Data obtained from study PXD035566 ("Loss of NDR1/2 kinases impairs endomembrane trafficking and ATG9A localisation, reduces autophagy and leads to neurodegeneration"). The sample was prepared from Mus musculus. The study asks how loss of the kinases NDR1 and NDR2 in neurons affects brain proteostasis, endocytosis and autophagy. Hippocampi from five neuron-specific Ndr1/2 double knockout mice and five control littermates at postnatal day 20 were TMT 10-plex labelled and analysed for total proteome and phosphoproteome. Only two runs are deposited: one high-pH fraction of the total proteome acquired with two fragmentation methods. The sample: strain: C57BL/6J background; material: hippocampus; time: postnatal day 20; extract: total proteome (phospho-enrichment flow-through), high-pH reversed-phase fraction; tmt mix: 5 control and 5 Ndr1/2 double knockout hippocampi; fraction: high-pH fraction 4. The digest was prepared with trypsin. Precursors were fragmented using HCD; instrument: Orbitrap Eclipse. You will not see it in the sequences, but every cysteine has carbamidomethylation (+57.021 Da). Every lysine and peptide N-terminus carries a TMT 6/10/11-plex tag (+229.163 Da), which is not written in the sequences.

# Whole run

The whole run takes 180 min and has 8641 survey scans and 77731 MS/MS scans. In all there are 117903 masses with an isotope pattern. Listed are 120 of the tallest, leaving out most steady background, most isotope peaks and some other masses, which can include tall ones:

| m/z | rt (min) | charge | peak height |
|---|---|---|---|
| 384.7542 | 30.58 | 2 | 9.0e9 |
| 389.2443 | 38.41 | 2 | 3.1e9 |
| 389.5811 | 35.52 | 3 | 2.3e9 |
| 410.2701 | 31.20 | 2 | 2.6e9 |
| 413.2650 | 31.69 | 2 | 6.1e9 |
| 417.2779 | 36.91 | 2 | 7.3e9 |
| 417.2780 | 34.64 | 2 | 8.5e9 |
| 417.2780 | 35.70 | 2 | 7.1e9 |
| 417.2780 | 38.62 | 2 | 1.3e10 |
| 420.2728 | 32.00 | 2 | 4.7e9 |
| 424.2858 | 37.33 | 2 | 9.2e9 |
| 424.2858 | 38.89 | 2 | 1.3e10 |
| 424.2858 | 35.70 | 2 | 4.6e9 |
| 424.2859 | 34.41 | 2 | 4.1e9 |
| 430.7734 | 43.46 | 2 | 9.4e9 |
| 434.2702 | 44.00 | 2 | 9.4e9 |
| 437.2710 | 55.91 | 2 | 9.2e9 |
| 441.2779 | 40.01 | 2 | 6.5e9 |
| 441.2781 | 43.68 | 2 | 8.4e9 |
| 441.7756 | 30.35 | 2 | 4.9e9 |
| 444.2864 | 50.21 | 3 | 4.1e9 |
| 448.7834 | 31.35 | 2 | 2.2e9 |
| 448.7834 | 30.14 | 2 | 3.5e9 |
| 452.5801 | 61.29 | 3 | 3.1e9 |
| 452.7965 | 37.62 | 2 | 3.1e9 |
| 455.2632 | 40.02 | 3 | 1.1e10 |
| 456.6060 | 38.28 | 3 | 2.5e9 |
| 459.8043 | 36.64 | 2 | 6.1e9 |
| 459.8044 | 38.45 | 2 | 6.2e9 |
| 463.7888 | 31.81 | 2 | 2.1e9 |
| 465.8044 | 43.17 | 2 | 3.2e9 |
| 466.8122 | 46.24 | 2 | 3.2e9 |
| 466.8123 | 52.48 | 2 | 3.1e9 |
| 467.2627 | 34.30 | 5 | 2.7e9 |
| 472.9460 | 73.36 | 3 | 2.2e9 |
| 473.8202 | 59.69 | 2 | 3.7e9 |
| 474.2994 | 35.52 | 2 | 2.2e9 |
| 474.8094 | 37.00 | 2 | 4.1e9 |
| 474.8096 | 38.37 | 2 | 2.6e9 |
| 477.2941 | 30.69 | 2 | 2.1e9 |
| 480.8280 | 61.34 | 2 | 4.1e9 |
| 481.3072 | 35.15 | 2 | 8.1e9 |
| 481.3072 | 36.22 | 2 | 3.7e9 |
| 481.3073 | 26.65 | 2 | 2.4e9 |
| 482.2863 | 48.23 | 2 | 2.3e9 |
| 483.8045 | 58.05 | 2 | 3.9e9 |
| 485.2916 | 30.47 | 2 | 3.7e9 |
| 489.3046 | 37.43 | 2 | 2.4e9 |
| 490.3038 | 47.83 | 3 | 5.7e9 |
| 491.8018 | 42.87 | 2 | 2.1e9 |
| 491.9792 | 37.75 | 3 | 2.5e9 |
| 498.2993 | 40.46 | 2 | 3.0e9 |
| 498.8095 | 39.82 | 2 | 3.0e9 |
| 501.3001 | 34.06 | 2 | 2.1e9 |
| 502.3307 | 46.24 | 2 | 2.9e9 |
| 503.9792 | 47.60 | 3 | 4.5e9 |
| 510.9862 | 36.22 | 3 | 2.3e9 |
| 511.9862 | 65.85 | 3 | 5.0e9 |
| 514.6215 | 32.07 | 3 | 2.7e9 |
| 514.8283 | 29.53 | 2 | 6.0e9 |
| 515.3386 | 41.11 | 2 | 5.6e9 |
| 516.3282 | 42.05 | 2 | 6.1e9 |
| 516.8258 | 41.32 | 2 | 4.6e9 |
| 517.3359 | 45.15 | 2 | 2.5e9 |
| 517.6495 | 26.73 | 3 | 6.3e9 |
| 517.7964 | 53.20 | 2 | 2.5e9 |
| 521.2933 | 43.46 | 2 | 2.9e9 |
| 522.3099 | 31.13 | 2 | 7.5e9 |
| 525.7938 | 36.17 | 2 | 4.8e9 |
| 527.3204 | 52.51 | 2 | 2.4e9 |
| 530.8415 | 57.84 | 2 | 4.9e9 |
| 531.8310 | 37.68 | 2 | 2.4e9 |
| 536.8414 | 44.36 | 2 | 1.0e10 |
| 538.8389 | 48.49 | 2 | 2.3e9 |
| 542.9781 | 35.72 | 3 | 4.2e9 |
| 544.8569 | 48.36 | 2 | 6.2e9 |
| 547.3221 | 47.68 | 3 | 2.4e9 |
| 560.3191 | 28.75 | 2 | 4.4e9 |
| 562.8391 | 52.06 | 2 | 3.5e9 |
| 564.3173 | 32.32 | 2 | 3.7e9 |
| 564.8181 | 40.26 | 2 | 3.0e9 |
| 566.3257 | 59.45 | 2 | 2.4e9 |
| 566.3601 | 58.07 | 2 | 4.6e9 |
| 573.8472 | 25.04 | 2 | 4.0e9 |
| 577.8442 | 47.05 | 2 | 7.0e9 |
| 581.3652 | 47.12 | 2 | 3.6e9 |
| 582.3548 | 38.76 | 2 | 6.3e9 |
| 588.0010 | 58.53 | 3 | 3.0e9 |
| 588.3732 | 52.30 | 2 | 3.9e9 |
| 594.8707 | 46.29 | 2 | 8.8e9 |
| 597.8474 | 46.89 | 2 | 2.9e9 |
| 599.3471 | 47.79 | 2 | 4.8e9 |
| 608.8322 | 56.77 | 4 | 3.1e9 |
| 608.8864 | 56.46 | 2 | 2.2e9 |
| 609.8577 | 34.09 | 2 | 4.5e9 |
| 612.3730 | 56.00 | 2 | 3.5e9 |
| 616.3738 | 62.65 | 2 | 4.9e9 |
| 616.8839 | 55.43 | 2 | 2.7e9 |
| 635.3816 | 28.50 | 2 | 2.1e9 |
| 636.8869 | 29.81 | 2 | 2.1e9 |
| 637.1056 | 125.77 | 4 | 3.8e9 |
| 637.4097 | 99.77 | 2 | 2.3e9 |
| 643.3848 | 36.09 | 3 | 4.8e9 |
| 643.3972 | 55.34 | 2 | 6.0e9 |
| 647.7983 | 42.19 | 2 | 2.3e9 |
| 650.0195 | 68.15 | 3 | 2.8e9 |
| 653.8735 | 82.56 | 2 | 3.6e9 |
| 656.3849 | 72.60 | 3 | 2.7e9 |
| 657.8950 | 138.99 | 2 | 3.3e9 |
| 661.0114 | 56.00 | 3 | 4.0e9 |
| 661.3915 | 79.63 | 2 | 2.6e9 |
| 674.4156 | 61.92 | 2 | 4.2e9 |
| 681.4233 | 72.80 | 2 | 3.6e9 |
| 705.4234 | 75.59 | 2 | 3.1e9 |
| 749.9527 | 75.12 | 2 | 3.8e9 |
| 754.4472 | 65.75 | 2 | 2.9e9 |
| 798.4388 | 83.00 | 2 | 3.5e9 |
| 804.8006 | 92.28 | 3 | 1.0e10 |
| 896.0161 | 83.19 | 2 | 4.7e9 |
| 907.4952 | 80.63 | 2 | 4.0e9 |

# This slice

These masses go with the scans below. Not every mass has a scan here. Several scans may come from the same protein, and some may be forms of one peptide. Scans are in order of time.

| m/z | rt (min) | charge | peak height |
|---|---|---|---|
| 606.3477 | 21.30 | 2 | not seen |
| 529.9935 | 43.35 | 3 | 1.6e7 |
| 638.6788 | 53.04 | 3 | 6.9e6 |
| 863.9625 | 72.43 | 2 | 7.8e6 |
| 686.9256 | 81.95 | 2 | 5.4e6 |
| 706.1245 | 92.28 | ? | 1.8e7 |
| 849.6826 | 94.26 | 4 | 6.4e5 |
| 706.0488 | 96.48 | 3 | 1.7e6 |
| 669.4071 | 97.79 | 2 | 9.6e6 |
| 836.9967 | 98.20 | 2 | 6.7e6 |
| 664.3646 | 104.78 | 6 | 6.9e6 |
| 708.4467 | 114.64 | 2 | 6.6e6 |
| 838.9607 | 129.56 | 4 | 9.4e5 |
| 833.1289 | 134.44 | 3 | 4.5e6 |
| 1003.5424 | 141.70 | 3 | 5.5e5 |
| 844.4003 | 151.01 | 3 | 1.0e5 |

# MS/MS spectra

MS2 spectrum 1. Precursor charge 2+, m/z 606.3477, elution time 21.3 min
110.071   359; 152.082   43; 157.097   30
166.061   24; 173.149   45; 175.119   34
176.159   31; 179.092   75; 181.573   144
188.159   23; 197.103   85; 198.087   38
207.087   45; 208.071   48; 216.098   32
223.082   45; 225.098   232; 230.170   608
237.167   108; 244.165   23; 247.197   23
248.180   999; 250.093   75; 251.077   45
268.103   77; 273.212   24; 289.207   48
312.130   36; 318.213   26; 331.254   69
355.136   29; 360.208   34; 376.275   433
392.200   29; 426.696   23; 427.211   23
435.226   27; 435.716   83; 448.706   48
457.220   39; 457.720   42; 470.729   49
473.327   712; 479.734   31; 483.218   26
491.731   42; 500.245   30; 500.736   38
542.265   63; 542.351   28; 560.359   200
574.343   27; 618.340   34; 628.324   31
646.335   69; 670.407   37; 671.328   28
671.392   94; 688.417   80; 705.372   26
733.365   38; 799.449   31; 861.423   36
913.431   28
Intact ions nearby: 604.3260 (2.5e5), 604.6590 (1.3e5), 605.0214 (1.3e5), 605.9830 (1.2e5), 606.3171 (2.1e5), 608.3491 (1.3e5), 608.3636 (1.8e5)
Call: no confident match

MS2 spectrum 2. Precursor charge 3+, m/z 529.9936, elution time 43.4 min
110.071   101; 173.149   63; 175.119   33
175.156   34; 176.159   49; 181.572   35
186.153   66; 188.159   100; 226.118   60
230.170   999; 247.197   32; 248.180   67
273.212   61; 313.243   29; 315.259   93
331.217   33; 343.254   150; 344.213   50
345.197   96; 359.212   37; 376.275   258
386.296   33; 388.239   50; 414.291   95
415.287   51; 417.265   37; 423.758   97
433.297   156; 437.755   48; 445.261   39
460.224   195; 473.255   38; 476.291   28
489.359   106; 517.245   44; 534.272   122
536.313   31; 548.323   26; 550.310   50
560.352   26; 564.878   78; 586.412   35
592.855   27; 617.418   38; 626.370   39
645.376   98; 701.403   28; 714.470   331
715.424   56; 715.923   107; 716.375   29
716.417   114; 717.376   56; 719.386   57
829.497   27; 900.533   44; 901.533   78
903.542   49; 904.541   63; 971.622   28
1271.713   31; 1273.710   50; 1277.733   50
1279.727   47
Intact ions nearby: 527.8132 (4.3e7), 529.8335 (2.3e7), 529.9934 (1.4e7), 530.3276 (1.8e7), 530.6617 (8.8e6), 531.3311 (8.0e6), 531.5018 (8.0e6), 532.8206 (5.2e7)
Call: DDGKPQLK 0.99
Protein: Rab GTPase-activating protein 1-like (Rabgap1l, A6H6A9)
Peak assignments: 230.170 [cleaved tag] | 714.470 [y4] | 376.275 [y1] | 460.224 [b2] | 489.359 [y2] | 345.197 [b1] | 564.878 [y6++] | 550.310 [b6++] | 437.755 [b4++] | 517.245 [b3] | 617.418 [y3]

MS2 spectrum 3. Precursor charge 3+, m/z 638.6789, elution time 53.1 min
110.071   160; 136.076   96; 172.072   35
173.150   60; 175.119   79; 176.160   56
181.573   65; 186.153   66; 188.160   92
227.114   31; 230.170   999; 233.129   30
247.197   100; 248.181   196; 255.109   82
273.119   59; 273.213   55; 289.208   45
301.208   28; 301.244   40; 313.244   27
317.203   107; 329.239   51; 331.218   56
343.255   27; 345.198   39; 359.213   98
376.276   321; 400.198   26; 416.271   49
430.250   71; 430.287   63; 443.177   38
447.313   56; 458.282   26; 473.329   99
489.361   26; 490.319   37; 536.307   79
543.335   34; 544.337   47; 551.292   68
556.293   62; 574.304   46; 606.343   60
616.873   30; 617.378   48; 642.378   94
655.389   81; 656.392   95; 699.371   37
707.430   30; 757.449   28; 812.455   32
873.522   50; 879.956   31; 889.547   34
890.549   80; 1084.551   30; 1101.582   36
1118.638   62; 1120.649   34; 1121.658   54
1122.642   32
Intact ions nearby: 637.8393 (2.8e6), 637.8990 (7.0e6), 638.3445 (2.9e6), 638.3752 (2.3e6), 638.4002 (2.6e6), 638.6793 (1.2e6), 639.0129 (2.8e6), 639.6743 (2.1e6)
Call: no confident match

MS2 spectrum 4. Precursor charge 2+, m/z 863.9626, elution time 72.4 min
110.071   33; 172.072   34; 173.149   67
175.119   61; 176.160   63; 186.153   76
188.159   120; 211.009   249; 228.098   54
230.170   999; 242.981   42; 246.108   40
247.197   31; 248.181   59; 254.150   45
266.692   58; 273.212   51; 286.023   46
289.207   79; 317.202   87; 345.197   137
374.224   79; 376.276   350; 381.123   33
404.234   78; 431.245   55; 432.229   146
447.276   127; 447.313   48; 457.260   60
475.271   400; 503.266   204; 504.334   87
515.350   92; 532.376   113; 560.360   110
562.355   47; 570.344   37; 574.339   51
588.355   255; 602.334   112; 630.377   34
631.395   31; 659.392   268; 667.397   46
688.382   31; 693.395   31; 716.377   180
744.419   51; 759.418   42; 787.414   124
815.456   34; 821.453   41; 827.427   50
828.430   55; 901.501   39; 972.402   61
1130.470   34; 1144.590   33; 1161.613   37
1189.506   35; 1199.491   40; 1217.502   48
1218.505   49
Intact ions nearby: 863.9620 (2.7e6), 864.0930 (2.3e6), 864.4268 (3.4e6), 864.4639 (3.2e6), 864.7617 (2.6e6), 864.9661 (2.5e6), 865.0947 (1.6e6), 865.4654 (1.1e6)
Call: DSAVNAICYGAK 0.99
Protein: H/ACA ribonucleoprotein complex subunit DKC1 (Dkc1, Q9ESX5)
Peak assignments: 230.170 [cleaved tag] | 475.271 [a3] | 376.276 [y1] | 503.266 [b3] | 716.377 [b5] | 432.229 [b2] | 345.197 [b1] | 787.414 [b6] | 602.334 [b4] | 317.202 [a1] | 504.334 [y3] | 404.234 [a2] | 574.339 [a4] | 827.427 [y5] | 447.313 [y2] | 667.397 [y4] | 759.418 [a6] | 381.123 [int CYG] | 688.382 [a5]

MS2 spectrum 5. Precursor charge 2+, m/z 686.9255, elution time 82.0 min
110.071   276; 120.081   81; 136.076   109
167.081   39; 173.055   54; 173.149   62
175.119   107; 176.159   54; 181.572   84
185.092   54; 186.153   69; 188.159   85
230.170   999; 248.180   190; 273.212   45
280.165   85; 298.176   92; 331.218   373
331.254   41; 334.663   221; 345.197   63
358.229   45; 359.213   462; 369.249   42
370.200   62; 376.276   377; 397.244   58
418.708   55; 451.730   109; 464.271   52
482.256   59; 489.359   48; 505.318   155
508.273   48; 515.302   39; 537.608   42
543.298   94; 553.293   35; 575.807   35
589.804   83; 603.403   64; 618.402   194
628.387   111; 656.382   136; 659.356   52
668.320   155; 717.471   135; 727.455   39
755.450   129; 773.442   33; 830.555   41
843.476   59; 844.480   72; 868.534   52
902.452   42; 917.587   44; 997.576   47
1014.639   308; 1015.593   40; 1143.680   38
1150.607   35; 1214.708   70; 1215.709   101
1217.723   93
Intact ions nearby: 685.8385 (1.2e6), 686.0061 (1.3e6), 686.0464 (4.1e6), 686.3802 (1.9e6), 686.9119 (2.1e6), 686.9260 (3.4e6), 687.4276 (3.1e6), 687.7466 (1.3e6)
Call: EPSIVLEK 0.99
Protein: TBC1 domain family member 13 (Tbc1d13, Q8R3D1)
Peak assignments: 230.170 [cleaved tag] | 359.213 [b1] | 376.276 [y1] | 331.218 [a1] | 1014.639 [y7] | 618.402 [y3] | 505.318 [y2] | 656.382 [b4] | 717.471 [y4] | 755.450 [b5] | 628.387 [a4] | 543.298 [b3] | 298.176 [int PSI] | 280.165 [int PSI-H2O] | 397.244 [int PSIV] | 868.534 [b6] | 997.576 [b7] | 917.587 [y6] | 830.555 [y5] | 515.302 [a3] | 727.455 [a5]

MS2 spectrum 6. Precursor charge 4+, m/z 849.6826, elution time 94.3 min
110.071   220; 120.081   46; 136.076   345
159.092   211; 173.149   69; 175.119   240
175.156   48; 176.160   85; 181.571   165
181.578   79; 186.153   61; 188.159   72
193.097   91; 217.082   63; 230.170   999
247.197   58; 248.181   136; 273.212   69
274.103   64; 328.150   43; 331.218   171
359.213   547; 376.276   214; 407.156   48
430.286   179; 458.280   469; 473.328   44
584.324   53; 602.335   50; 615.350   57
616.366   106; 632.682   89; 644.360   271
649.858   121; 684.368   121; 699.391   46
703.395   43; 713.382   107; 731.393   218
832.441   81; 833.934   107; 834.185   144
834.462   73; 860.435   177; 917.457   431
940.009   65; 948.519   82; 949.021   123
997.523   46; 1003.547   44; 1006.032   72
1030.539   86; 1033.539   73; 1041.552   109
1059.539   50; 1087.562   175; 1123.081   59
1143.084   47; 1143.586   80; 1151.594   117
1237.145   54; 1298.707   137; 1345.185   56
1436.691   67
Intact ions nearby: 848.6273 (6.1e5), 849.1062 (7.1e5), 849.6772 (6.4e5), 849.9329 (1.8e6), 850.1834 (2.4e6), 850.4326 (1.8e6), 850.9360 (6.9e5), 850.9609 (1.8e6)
Call: EVWSEGLGYADVENRVPCKPETVM[Oxidation]R 0.90
Protein: Serine beta-lactamase-like protein LACTB, mitochondrial (Lactb, Q9EP89)
Peak assignments: 230.170 [cleaved tag] | 359.213 [b1] | 458.280 [b2] | 917.457 [b6] | 136.076 [imm Y] | 644.360 [b3] | 175.119 [y1] | 731.393 [b4] | 159.092 [imm W] | 430.286 [a2] | 860.435 [b5] | 1087.562 [b8] | 331.218 [a1] | 1298.707 [y9-CH4SO] | 684.368 [y6-CH4SO] | 713.382 [b4-H2O] | 616.366 [a3] | 1030.539 [b7] | 832.441 [a5] | 1436.691 [b11] | 274.103 [int SEG] | 217.082 [int SE] | 615.350 [int PCK] | 407.156 [int GYAD] | 328.150 [int PET] | 703.395 [a4]

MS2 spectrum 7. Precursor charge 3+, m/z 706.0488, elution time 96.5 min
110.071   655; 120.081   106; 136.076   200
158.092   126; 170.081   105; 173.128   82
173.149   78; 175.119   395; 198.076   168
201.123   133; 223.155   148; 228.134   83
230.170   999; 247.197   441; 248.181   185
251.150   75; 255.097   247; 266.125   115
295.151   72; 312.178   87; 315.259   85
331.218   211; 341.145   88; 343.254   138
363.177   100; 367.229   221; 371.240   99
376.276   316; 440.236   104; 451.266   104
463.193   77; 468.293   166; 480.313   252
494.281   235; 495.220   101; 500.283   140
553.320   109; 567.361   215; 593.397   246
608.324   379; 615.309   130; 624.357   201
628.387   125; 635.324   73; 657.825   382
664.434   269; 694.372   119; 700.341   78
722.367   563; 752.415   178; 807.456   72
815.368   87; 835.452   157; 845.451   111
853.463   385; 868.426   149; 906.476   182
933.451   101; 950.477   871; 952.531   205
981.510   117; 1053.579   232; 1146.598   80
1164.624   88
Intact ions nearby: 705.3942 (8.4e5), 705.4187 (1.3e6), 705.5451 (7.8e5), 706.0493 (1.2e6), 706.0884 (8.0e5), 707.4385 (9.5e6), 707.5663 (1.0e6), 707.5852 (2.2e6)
Call: TYNNLDITVTQALQHR 0.99
Protein: 5'-AMP-activated protein kinase subunit gamma-2 (Prkag2, Q91WG5)
Peak assignments: 230.170 [cleaved tag] | 950.477 [b6] | 110.071 [imm H] | 722.367 [b4] | 175.119 [y1] | 853.463 [y7] | 608.324 [b3] | 494.281 [b2] | 1053.579 [y9] | 331.218 [b1] | 952.531 [y8] | 624.357 [y5] | 136.076 [imm Y] | 752.415 [y6] | 835.452 [b5] | 201.123 [int TV] | 158.092 [y1-NH3] | 694.372 [a4] | 266.125 [int QH] | 553.320 [y4] | 440.236 [y3] | 933.451 [b6-NH3] | 312.178 [y2] | 228.134 [int NL] | 173.128 [int TV-CO] | 1146.598 [b8-H2O] | 295.151 [y2-NH3] | 807.456 [a5]

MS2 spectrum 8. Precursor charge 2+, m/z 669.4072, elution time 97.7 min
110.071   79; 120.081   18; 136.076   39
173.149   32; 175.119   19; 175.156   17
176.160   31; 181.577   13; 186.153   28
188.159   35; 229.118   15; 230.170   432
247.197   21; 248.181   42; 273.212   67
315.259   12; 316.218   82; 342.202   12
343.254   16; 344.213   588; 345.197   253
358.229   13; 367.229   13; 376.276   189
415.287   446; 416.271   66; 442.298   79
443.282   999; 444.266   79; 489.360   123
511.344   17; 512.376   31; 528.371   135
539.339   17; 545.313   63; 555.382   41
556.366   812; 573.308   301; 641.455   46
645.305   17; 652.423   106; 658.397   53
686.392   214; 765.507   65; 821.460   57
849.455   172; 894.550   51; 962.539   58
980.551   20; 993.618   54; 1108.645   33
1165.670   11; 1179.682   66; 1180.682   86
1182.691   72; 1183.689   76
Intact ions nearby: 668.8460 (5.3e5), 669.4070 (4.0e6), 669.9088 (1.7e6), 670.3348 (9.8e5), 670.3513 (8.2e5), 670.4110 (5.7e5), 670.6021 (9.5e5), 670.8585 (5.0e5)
Call: DVELYLK 0.99
Protein: TBC1 domain family member 13 (Tbc1d13, Q8R3D1)
Peak assignments: 230.170 [cleaved tag] | 573.308 [b3] | 345.197 [b1] | 686.392 [b4] | 376.276 [y1] | 849.455 [b5] | 489.360 [y2] | 652.423 [y3] | 444.266 [b2] | 416.271 [a2] | 765.507 [y4] | 545.313 [a3] | 962.539 [b6] | 821.460 [a5] | 993.618 [y6] | 658.397 [a4] | 894.550 [y5] | 136.076 [imm Y] | 342.202 [int VEL]

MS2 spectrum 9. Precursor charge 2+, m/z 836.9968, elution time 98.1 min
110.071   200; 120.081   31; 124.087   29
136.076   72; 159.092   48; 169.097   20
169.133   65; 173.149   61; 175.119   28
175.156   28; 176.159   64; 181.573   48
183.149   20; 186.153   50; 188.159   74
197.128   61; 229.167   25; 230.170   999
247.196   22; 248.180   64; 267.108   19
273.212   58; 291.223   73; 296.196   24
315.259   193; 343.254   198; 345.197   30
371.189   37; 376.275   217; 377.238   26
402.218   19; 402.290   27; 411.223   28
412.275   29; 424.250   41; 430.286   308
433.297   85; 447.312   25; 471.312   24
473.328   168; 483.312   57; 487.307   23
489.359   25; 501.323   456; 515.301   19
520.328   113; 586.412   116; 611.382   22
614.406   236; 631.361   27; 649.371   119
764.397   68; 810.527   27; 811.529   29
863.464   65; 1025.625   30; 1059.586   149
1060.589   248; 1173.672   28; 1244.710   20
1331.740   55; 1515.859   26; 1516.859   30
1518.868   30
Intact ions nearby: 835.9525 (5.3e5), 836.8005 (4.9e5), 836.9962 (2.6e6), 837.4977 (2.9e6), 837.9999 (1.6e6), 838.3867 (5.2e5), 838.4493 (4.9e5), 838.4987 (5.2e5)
Call: ISALPVVDESGK 0.99
Protein: 5'-AMP-activated protein kinase subunit gamma-2 (Prkag2, Q91WG5)
Peak assignments: 230.170 [cleaved tag] | 501.323 [b3] | 430.286 [b2] | 614.406 [b4] | 376.275 [y1] | 343.254 [b1] | 315.259 [a1] | 473.328 [a3] | 1059.586 [y8] | 649.371 [y4] | 586.412 [a4] | 520.328 [y3] | 433.297 [y2] | 764.397 [y5] | 169.133 [int PV-CO] | 863.464 [y6] | 197.128 [int PV] | 483.312 [b3-H2O] | 412.275 [b2-H2O] | 411.223 [int PVVD] | 631.361 [y4-H2O] | 402.290 [a2] | 810.527 [b6] | 296.196 [int PVV]

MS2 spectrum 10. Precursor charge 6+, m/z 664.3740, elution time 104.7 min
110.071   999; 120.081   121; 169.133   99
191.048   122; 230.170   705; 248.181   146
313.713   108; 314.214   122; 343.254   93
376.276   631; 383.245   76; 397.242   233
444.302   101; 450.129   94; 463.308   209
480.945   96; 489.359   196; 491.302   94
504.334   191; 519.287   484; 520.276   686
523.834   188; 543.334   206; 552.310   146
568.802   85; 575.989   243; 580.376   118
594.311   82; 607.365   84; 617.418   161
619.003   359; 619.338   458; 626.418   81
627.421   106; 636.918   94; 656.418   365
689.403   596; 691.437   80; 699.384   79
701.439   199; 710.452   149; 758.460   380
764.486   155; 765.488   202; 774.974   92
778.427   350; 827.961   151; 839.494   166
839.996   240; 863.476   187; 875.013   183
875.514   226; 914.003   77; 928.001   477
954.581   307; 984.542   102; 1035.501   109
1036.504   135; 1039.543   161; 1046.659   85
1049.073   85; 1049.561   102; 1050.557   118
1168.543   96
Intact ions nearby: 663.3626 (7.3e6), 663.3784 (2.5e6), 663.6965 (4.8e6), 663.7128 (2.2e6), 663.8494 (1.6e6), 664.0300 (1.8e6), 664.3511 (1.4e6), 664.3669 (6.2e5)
Call: DRKPLQEDDVAEIQHAEEFLIKPESK 0.99
Protein: H/ACA ribonucleoprotein complex subunit DKC1 (Dkc1, Q9ESX5)
Peak assignments: 110.071 [imm H] | 230.170 [cleaved tag] | 376.276 [y1] | 689.403 [y4] | 519.287 [b9+++] | 928.001 [b12++] | 619.338 [b12+++ M+1] | 619.003 [b12+++] | 778.427 [b9++] | 575.989 [b11+++] | 839.996 [y10++ M+1] | 875.514 [y11++ M+1] | 463.308 [y2] | 523.834 [y5++] | 863.476 [b11++] | 875.013 [y11++] | 839.494 [y10++] | 827.961 [b10++] | 710.452 [y8++] | 552.310 [b10+++] | 120.081 [imm F] | 580.376 [y6++] | 984.542 [b13++] | 480.945 [b8+++] | 636.918 [y7++] | 774.974 [y9++] | 1046.659 [y5] | 699.384 [b14+++]

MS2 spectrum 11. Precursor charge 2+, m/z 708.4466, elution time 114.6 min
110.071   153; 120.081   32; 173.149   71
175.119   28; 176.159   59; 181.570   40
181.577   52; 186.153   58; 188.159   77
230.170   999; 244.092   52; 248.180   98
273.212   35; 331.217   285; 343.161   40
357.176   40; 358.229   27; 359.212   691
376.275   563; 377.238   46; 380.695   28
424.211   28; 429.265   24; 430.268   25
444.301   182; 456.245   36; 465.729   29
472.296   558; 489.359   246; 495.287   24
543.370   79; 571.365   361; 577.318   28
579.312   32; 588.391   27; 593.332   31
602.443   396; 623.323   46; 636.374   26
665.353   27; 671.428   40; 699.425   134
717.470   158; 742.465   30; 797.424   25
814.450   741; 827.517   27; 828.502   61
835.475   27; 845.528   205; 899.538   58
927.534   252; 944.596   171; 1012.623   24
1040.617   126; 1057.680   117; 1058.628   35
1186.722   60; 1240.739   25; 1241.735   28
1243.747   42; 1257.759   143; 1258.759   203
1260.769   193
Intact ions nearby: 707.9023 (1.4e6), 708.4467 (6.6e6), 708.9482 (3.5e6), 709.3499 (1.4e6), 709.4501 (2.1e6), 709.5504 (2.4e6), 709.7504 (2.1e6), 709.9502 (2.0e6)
Call: ELVQDLLK 0.99
Protein: Protein transport protein Sec24A (Sec24a, Q3U2P1)
Peak assignments: 230.170 [cleaved tag] | 814.450 [b5] | 359.212 [b1] | 376.275 [y1] | 472.296 [b2] | 602.443 [y3] | 571.365 [b3] | 331.217 [a1] | 927.534 [b6] | 489.359 [y2] | 845.528 [y5] | 444.301 [a2] | 944.596 [y6] | 717.470 [y4] | 699.425 [b4] | 1040.617 [b7] | 1057.680 [y7] | 543.370 [a3] | 828.502 [y5-NH3] | 899.538 [a6] | 244.092 [int QD] | 357.176 [int QDL] | 671.428 [a4] | 343.161 [int VQD] | 456.245 [int LVQD] | 827.517 [y5-H2O] | 797.424 [b5-NH3] | 1012.623 [a7]

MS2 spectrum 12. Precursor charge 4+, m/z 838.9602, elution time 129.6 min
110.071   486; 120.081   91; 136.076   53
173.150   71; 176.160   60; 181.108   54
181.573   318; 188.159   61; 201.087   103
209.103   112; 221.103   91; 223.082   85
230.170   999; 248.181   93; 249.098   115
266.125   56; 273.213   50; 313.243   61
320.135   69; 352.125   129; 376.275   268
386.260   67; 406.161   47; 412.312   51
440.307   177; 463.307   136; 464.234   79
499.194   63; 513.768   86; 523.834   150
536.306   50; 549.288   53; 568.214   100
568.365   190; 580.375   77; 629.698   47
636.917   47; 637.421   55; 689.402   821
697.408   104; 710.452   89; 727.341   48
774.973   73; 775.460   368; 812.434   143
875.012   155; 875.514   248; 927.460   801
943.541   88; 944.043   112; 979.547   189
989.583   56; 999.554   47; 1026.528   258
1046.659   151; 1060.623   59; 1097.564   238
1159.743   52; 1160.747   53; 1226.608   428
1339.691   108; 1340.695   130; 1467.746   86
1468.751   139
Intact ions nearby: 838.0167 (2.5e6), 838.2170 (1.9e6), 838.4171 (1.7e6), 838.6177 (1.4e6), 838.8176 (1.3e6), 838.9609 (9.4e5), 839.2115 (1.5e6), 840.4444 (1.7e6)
Relative to scan 10, this peptide measures about 628.39 Da lighter. Recurring here: scan 10's y4, y5, y5++, y6++, y7++, y8++, y9++ and y11++.
Call: PLQEDDVAEIQHAEEFLIKPESK 0.99
Protein: H/ACA ribonucleoprotein complex subunit DKC1 (Dkc1, Q9ESX5)
Peak assignments: 230.170 [cleaved tag] | 689.402 [y4] | 927.460 [b6] | 110.071 [imm H] | 1226.608 [b9] | 376.275 [y1] | 1026.528 [b7] | 875.514 [y11++ M+1] | 1097.564 [b8] | 568.365 [b3] | 440.307 [b2] | 875.012 [y11++] | 1046.659 [y5] | 523.834 [y5++] | 812.434 [b5] | 1468.751 [b11 M+1] | 463.307 [y2] | 1340.695 [b10 M+1] | 944.043 [y12++ M+1] | 209.103 [int HA] | 1339.691 [b10] | 697.408 [b4] | 201.087 [int AE] | 120.081 [imm F] | 710.452 [y8++] | 943.541 [y12++] | 1467.746 [b11] | 580.375 [y6++] | 774.973 [y9++] | 266.125 [int QH] | 637.421 [y7++ M+1] | 181.108 [int HA-CO] | 1160.747 [y6 M+1] | 1159.743 [y6] | 412.312 [a2] | 406.161 [int EEF] | 636.917 [y7++]

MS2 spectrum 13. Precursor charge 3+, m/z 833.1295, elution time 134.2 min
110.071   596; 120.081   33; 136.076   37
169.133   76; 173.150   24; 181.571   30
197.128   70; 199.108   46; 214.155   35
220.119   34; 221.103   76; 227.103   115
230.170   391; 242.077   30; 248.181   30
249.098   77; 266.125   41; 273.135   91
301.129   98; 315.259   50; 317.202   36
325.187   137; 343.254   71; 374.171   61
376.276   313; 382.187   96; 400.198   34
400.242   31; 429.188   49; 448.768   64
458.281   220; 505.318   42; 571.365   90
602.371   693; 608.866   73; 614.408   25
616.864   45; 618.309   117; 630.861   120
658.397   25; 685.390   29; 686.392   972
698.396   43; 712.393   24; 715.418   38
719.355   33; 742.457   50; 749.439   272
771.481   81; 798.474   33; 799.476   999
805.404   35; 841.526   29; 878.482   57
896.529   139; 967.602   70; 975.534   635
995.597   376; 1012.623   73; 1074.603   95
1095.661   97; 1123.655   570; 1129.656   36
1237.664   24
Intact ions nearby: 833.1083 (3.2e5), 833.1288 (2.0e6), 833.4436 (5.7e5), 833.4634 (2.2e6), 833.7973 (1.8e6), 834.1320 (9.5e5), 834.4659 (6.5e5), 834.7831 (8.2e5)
Call: LDLDLPVQHYVPEFPEK 0.99
Protein: Serine beta-lactamase-like protein LACTB, mitochondrial (Lactb, Q9EP89)
Peak assignments: 799.476 [b5] | 686.392 [b4] | 602.371 [y3] | 975.534 [y6] | 110.071 [imm H] | 1123.655 [b8] | 230.170 [cleaved tag] | 995.597 [b7] | 376.276 [y1] | 749.439 [y4] | 458.281 [b2] | 896.529 [b6] | 325.187 [int PVQ] | 630.861 [b9++] | 227.103 [int PE] | 301.129 [int HY] | 1095.661 [a8] | 1074.603 [y7] | 273.135 [int HY-CO] | 571.365 [b3] | 771.481 [a5] | 169.133 [int PV-CO] | 343.254 [b1] | 197.128 [int PV] | 967.602 [a7] | 374.171 [int PEF] | 878.482 [y5] | 315.259 [a1] | 429.188 [int QHY] | 199.108 [int PE-CO] | 505.318 [y2] | 266.125 [int QH] | 136.076 [imm Y] | 400.198 [int HYV] | 120.081 [imm F] | 658.397 [a4] | 712.393 [b10++] | 1237.664 [y8]

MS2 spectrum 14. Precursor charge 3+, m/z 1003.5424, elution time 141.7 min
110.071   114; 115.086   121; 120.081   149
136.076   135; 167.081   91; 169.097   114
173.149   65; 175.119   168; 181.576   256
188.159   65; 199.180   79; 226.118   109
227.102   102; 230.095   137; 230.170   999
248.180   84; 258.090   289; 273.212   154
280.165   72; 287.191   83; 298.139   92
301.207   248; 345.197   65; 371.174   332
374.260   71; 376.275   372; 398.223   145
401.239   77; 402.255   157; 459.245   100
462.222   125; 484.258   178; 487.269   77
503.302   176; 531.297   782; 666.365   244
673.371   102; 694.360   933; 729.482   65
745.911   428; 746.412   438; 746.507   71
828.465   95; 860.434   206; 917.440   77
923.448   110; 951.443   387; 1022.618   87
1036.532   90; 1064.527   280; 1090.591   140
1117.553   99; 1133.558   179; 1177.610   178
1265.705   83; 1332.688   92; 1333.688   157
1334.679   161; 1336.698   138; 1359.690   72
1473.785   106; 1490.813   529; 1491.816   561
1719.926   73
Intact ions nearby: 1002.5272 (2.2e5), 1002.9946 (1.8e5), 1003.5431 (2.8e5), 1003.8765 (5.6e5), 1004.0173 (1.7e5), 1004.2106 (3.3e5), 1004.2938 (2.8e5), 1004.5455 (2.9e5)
Call: ATEYPCLLILDPQNEFETLRK 0.99
Protein: TBC1 domain family member 13 (Tbc1d13, Q8R3D1)
Peak assignments: 230.170 [cleaved tag] | 694.360 [b4] | 531.297 [b3] | 1491.816 [y10 M+1] | 1490.813 [y10] | 746.412 [y10++ M+1] | 745.911 [y10++] | 951.443 [b6] | 376.275 [y1] | 371.174 [int PCL] | 258.090 [int PC] | 1064.527 [b7] | 301.207 [b1] | 666.365 [a4] | 484.258 [int PCLL] | 1177.610 [b8] | 503.302 [a3] | 402.255 [b2] | 273.212 [a1] | 120.081 [imm F] | 230.095 [int PC-CO] | 136.076 [imm Y] | 923.448 [a6] | 226.118 [int PQ] | 1473.785 [y10-NH3] | 1036.532 [a7] | 1022.618 [y6] | 1265.705 [y8] | 746.507 [y4] | 374.260 [a2] | 729.482 [y4-NH3]

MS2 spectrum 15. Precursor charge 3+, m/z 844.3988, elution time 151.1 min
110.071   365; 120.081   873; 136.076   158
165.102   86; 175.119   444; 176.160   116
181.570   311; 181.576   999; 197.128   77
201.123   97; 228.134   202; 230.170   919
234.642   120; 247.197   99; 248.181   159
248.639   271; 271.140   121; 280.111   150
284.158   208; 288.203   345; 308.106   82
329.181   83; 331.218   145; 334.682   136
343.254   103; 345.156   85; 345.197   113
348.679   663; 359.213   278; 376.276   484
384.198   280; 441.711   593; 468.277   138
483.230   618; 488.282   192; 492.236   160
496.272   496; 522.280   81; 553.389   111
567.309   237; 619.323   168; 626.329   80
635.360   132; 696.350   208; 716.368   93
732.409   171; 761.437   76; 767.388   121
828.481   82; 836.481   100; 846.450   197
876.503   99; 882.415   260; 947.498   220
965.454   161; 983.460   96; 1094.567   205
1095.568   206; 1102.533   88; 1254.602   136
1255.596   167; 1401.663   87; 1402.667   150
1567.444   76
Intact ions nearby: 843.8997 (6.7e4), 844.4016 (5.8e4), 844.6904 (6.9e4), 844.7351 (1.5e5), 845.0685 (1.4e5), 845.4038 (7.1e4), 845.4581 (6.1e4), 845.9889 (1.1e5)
Call: EHAEADTFFCFTNLMAEIR 0.99
Protein: TBC1 domain family member 13 (Tbc1d13, Q8R3D1)
Peak assignments: 230.170 [cleaved tag] | 120.081 [imm F] | 348.679 [b4++] | 483.230 [b7-H2O++] | 441.711 [b6++] | 496.272 [b2] | 175.119 [y1] | 110.071 [imm H] | 288.203 [y2] | 384.198 [b5++] | 359.213 [b1] | 248.639 [b2++] | 882.415 [b6] | 567.309 [b3] | 947.498 [y8] | 284.158 [b3++] | 696.350 [b4] | 1095.568 [y9 M+1] | 1094.567 [y9] | 228.134 [int NL] | 846.450 [y7] | 488.282 [y4] | 732.409 [y6] | 619.323 [y5] | 1255.596 [y10 M+1] | 965.454 [b7-H2O] | 492.236 [b7++] | 280.111 [int FC-CO] | 331.218 [a1] | 468.277 [a2] | 1254.602 [y10] | 767.388 [b5] | 983.460 [b7] | 1401.663 [y11] | 329.181 [int TNL] | 308.106 [int FC]

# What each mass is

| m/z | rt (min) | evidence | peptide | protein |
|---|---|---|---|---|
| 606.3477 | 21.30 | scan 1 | unassigned | - |
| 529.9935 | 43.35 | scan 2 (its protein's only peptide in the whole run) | DDGKPQLK | Rabgap1l (rests on one peptide) |
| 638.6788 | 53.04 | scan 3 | unassigned | - |
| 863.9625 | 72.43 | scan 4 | DSAVNAICYGAK | Dkc1 |
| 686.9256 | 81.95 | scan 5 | EPSIVLEK | Tbc1d13 |
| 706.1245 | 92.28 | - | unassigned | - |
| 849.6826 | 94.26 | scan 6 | EVWSEGLGYADVENRVPCKPETVM[Oxidation]R | Lactb |
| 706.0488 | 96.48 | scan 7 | TYNNLDITVTQALQHR | Prkag2 |
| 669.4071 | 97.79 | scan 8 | DVELYLK | Tbc1d13 |
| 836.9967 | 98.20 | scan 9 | ISALPVVDESGK | Prkag2 |
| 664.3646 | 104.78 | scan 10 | DRKPLQEDDVAEIQHAEEFLIKPESK | Dkc1 |
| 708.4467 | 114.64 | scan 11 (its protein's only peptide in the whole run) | ELVQDLLK | Sec24a (rests on one peptide) |
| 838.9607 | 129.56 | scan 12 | PLQEDDVAEIQHAEEFLIKPESK | Dkc1 |
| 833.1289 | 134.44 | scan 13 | LDLDLPVQHYVPEFPEK | Lactb |
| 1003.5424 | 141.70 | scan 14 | ATEYPCLLILDPQNEFETLRK | Tbc1d13 |
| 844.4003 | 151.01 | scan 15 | EHAEADTFFCFTNLMAEIR | Tbc1d13 |

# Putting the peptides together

- Scans 4, 10 and 12: 3 peptides of H/ACA ribonucleoprotein complex subunit DKC1 (Dkc1, Q9ESX5). These scans cover residues 18-43 and 303-314 of its 509 residues.
- Scans 5, 8, 14 and 15: 4 peptides of TBC1 domain family member 13 (Tbc1d13, Q8R3D1). These scans cover residues 18-25, 140-160, 252-270 and 299-305 of its 400 residues.
- Scans 6 and 13: 2 peptides of Serine beta-lactamase-like protein LACTB, mitochondrial (Lactb, Q9EP89). These scans cover residues 135-159 and 181-197 of its 551 residues.
- Scans 7 and 9: 2 peptides of 5'-AMP-activated protein kinase subunit gamma-2 (Prkag2, Q91WG5). These scans cover residues 454-465 and 483-498 of its 566 residues.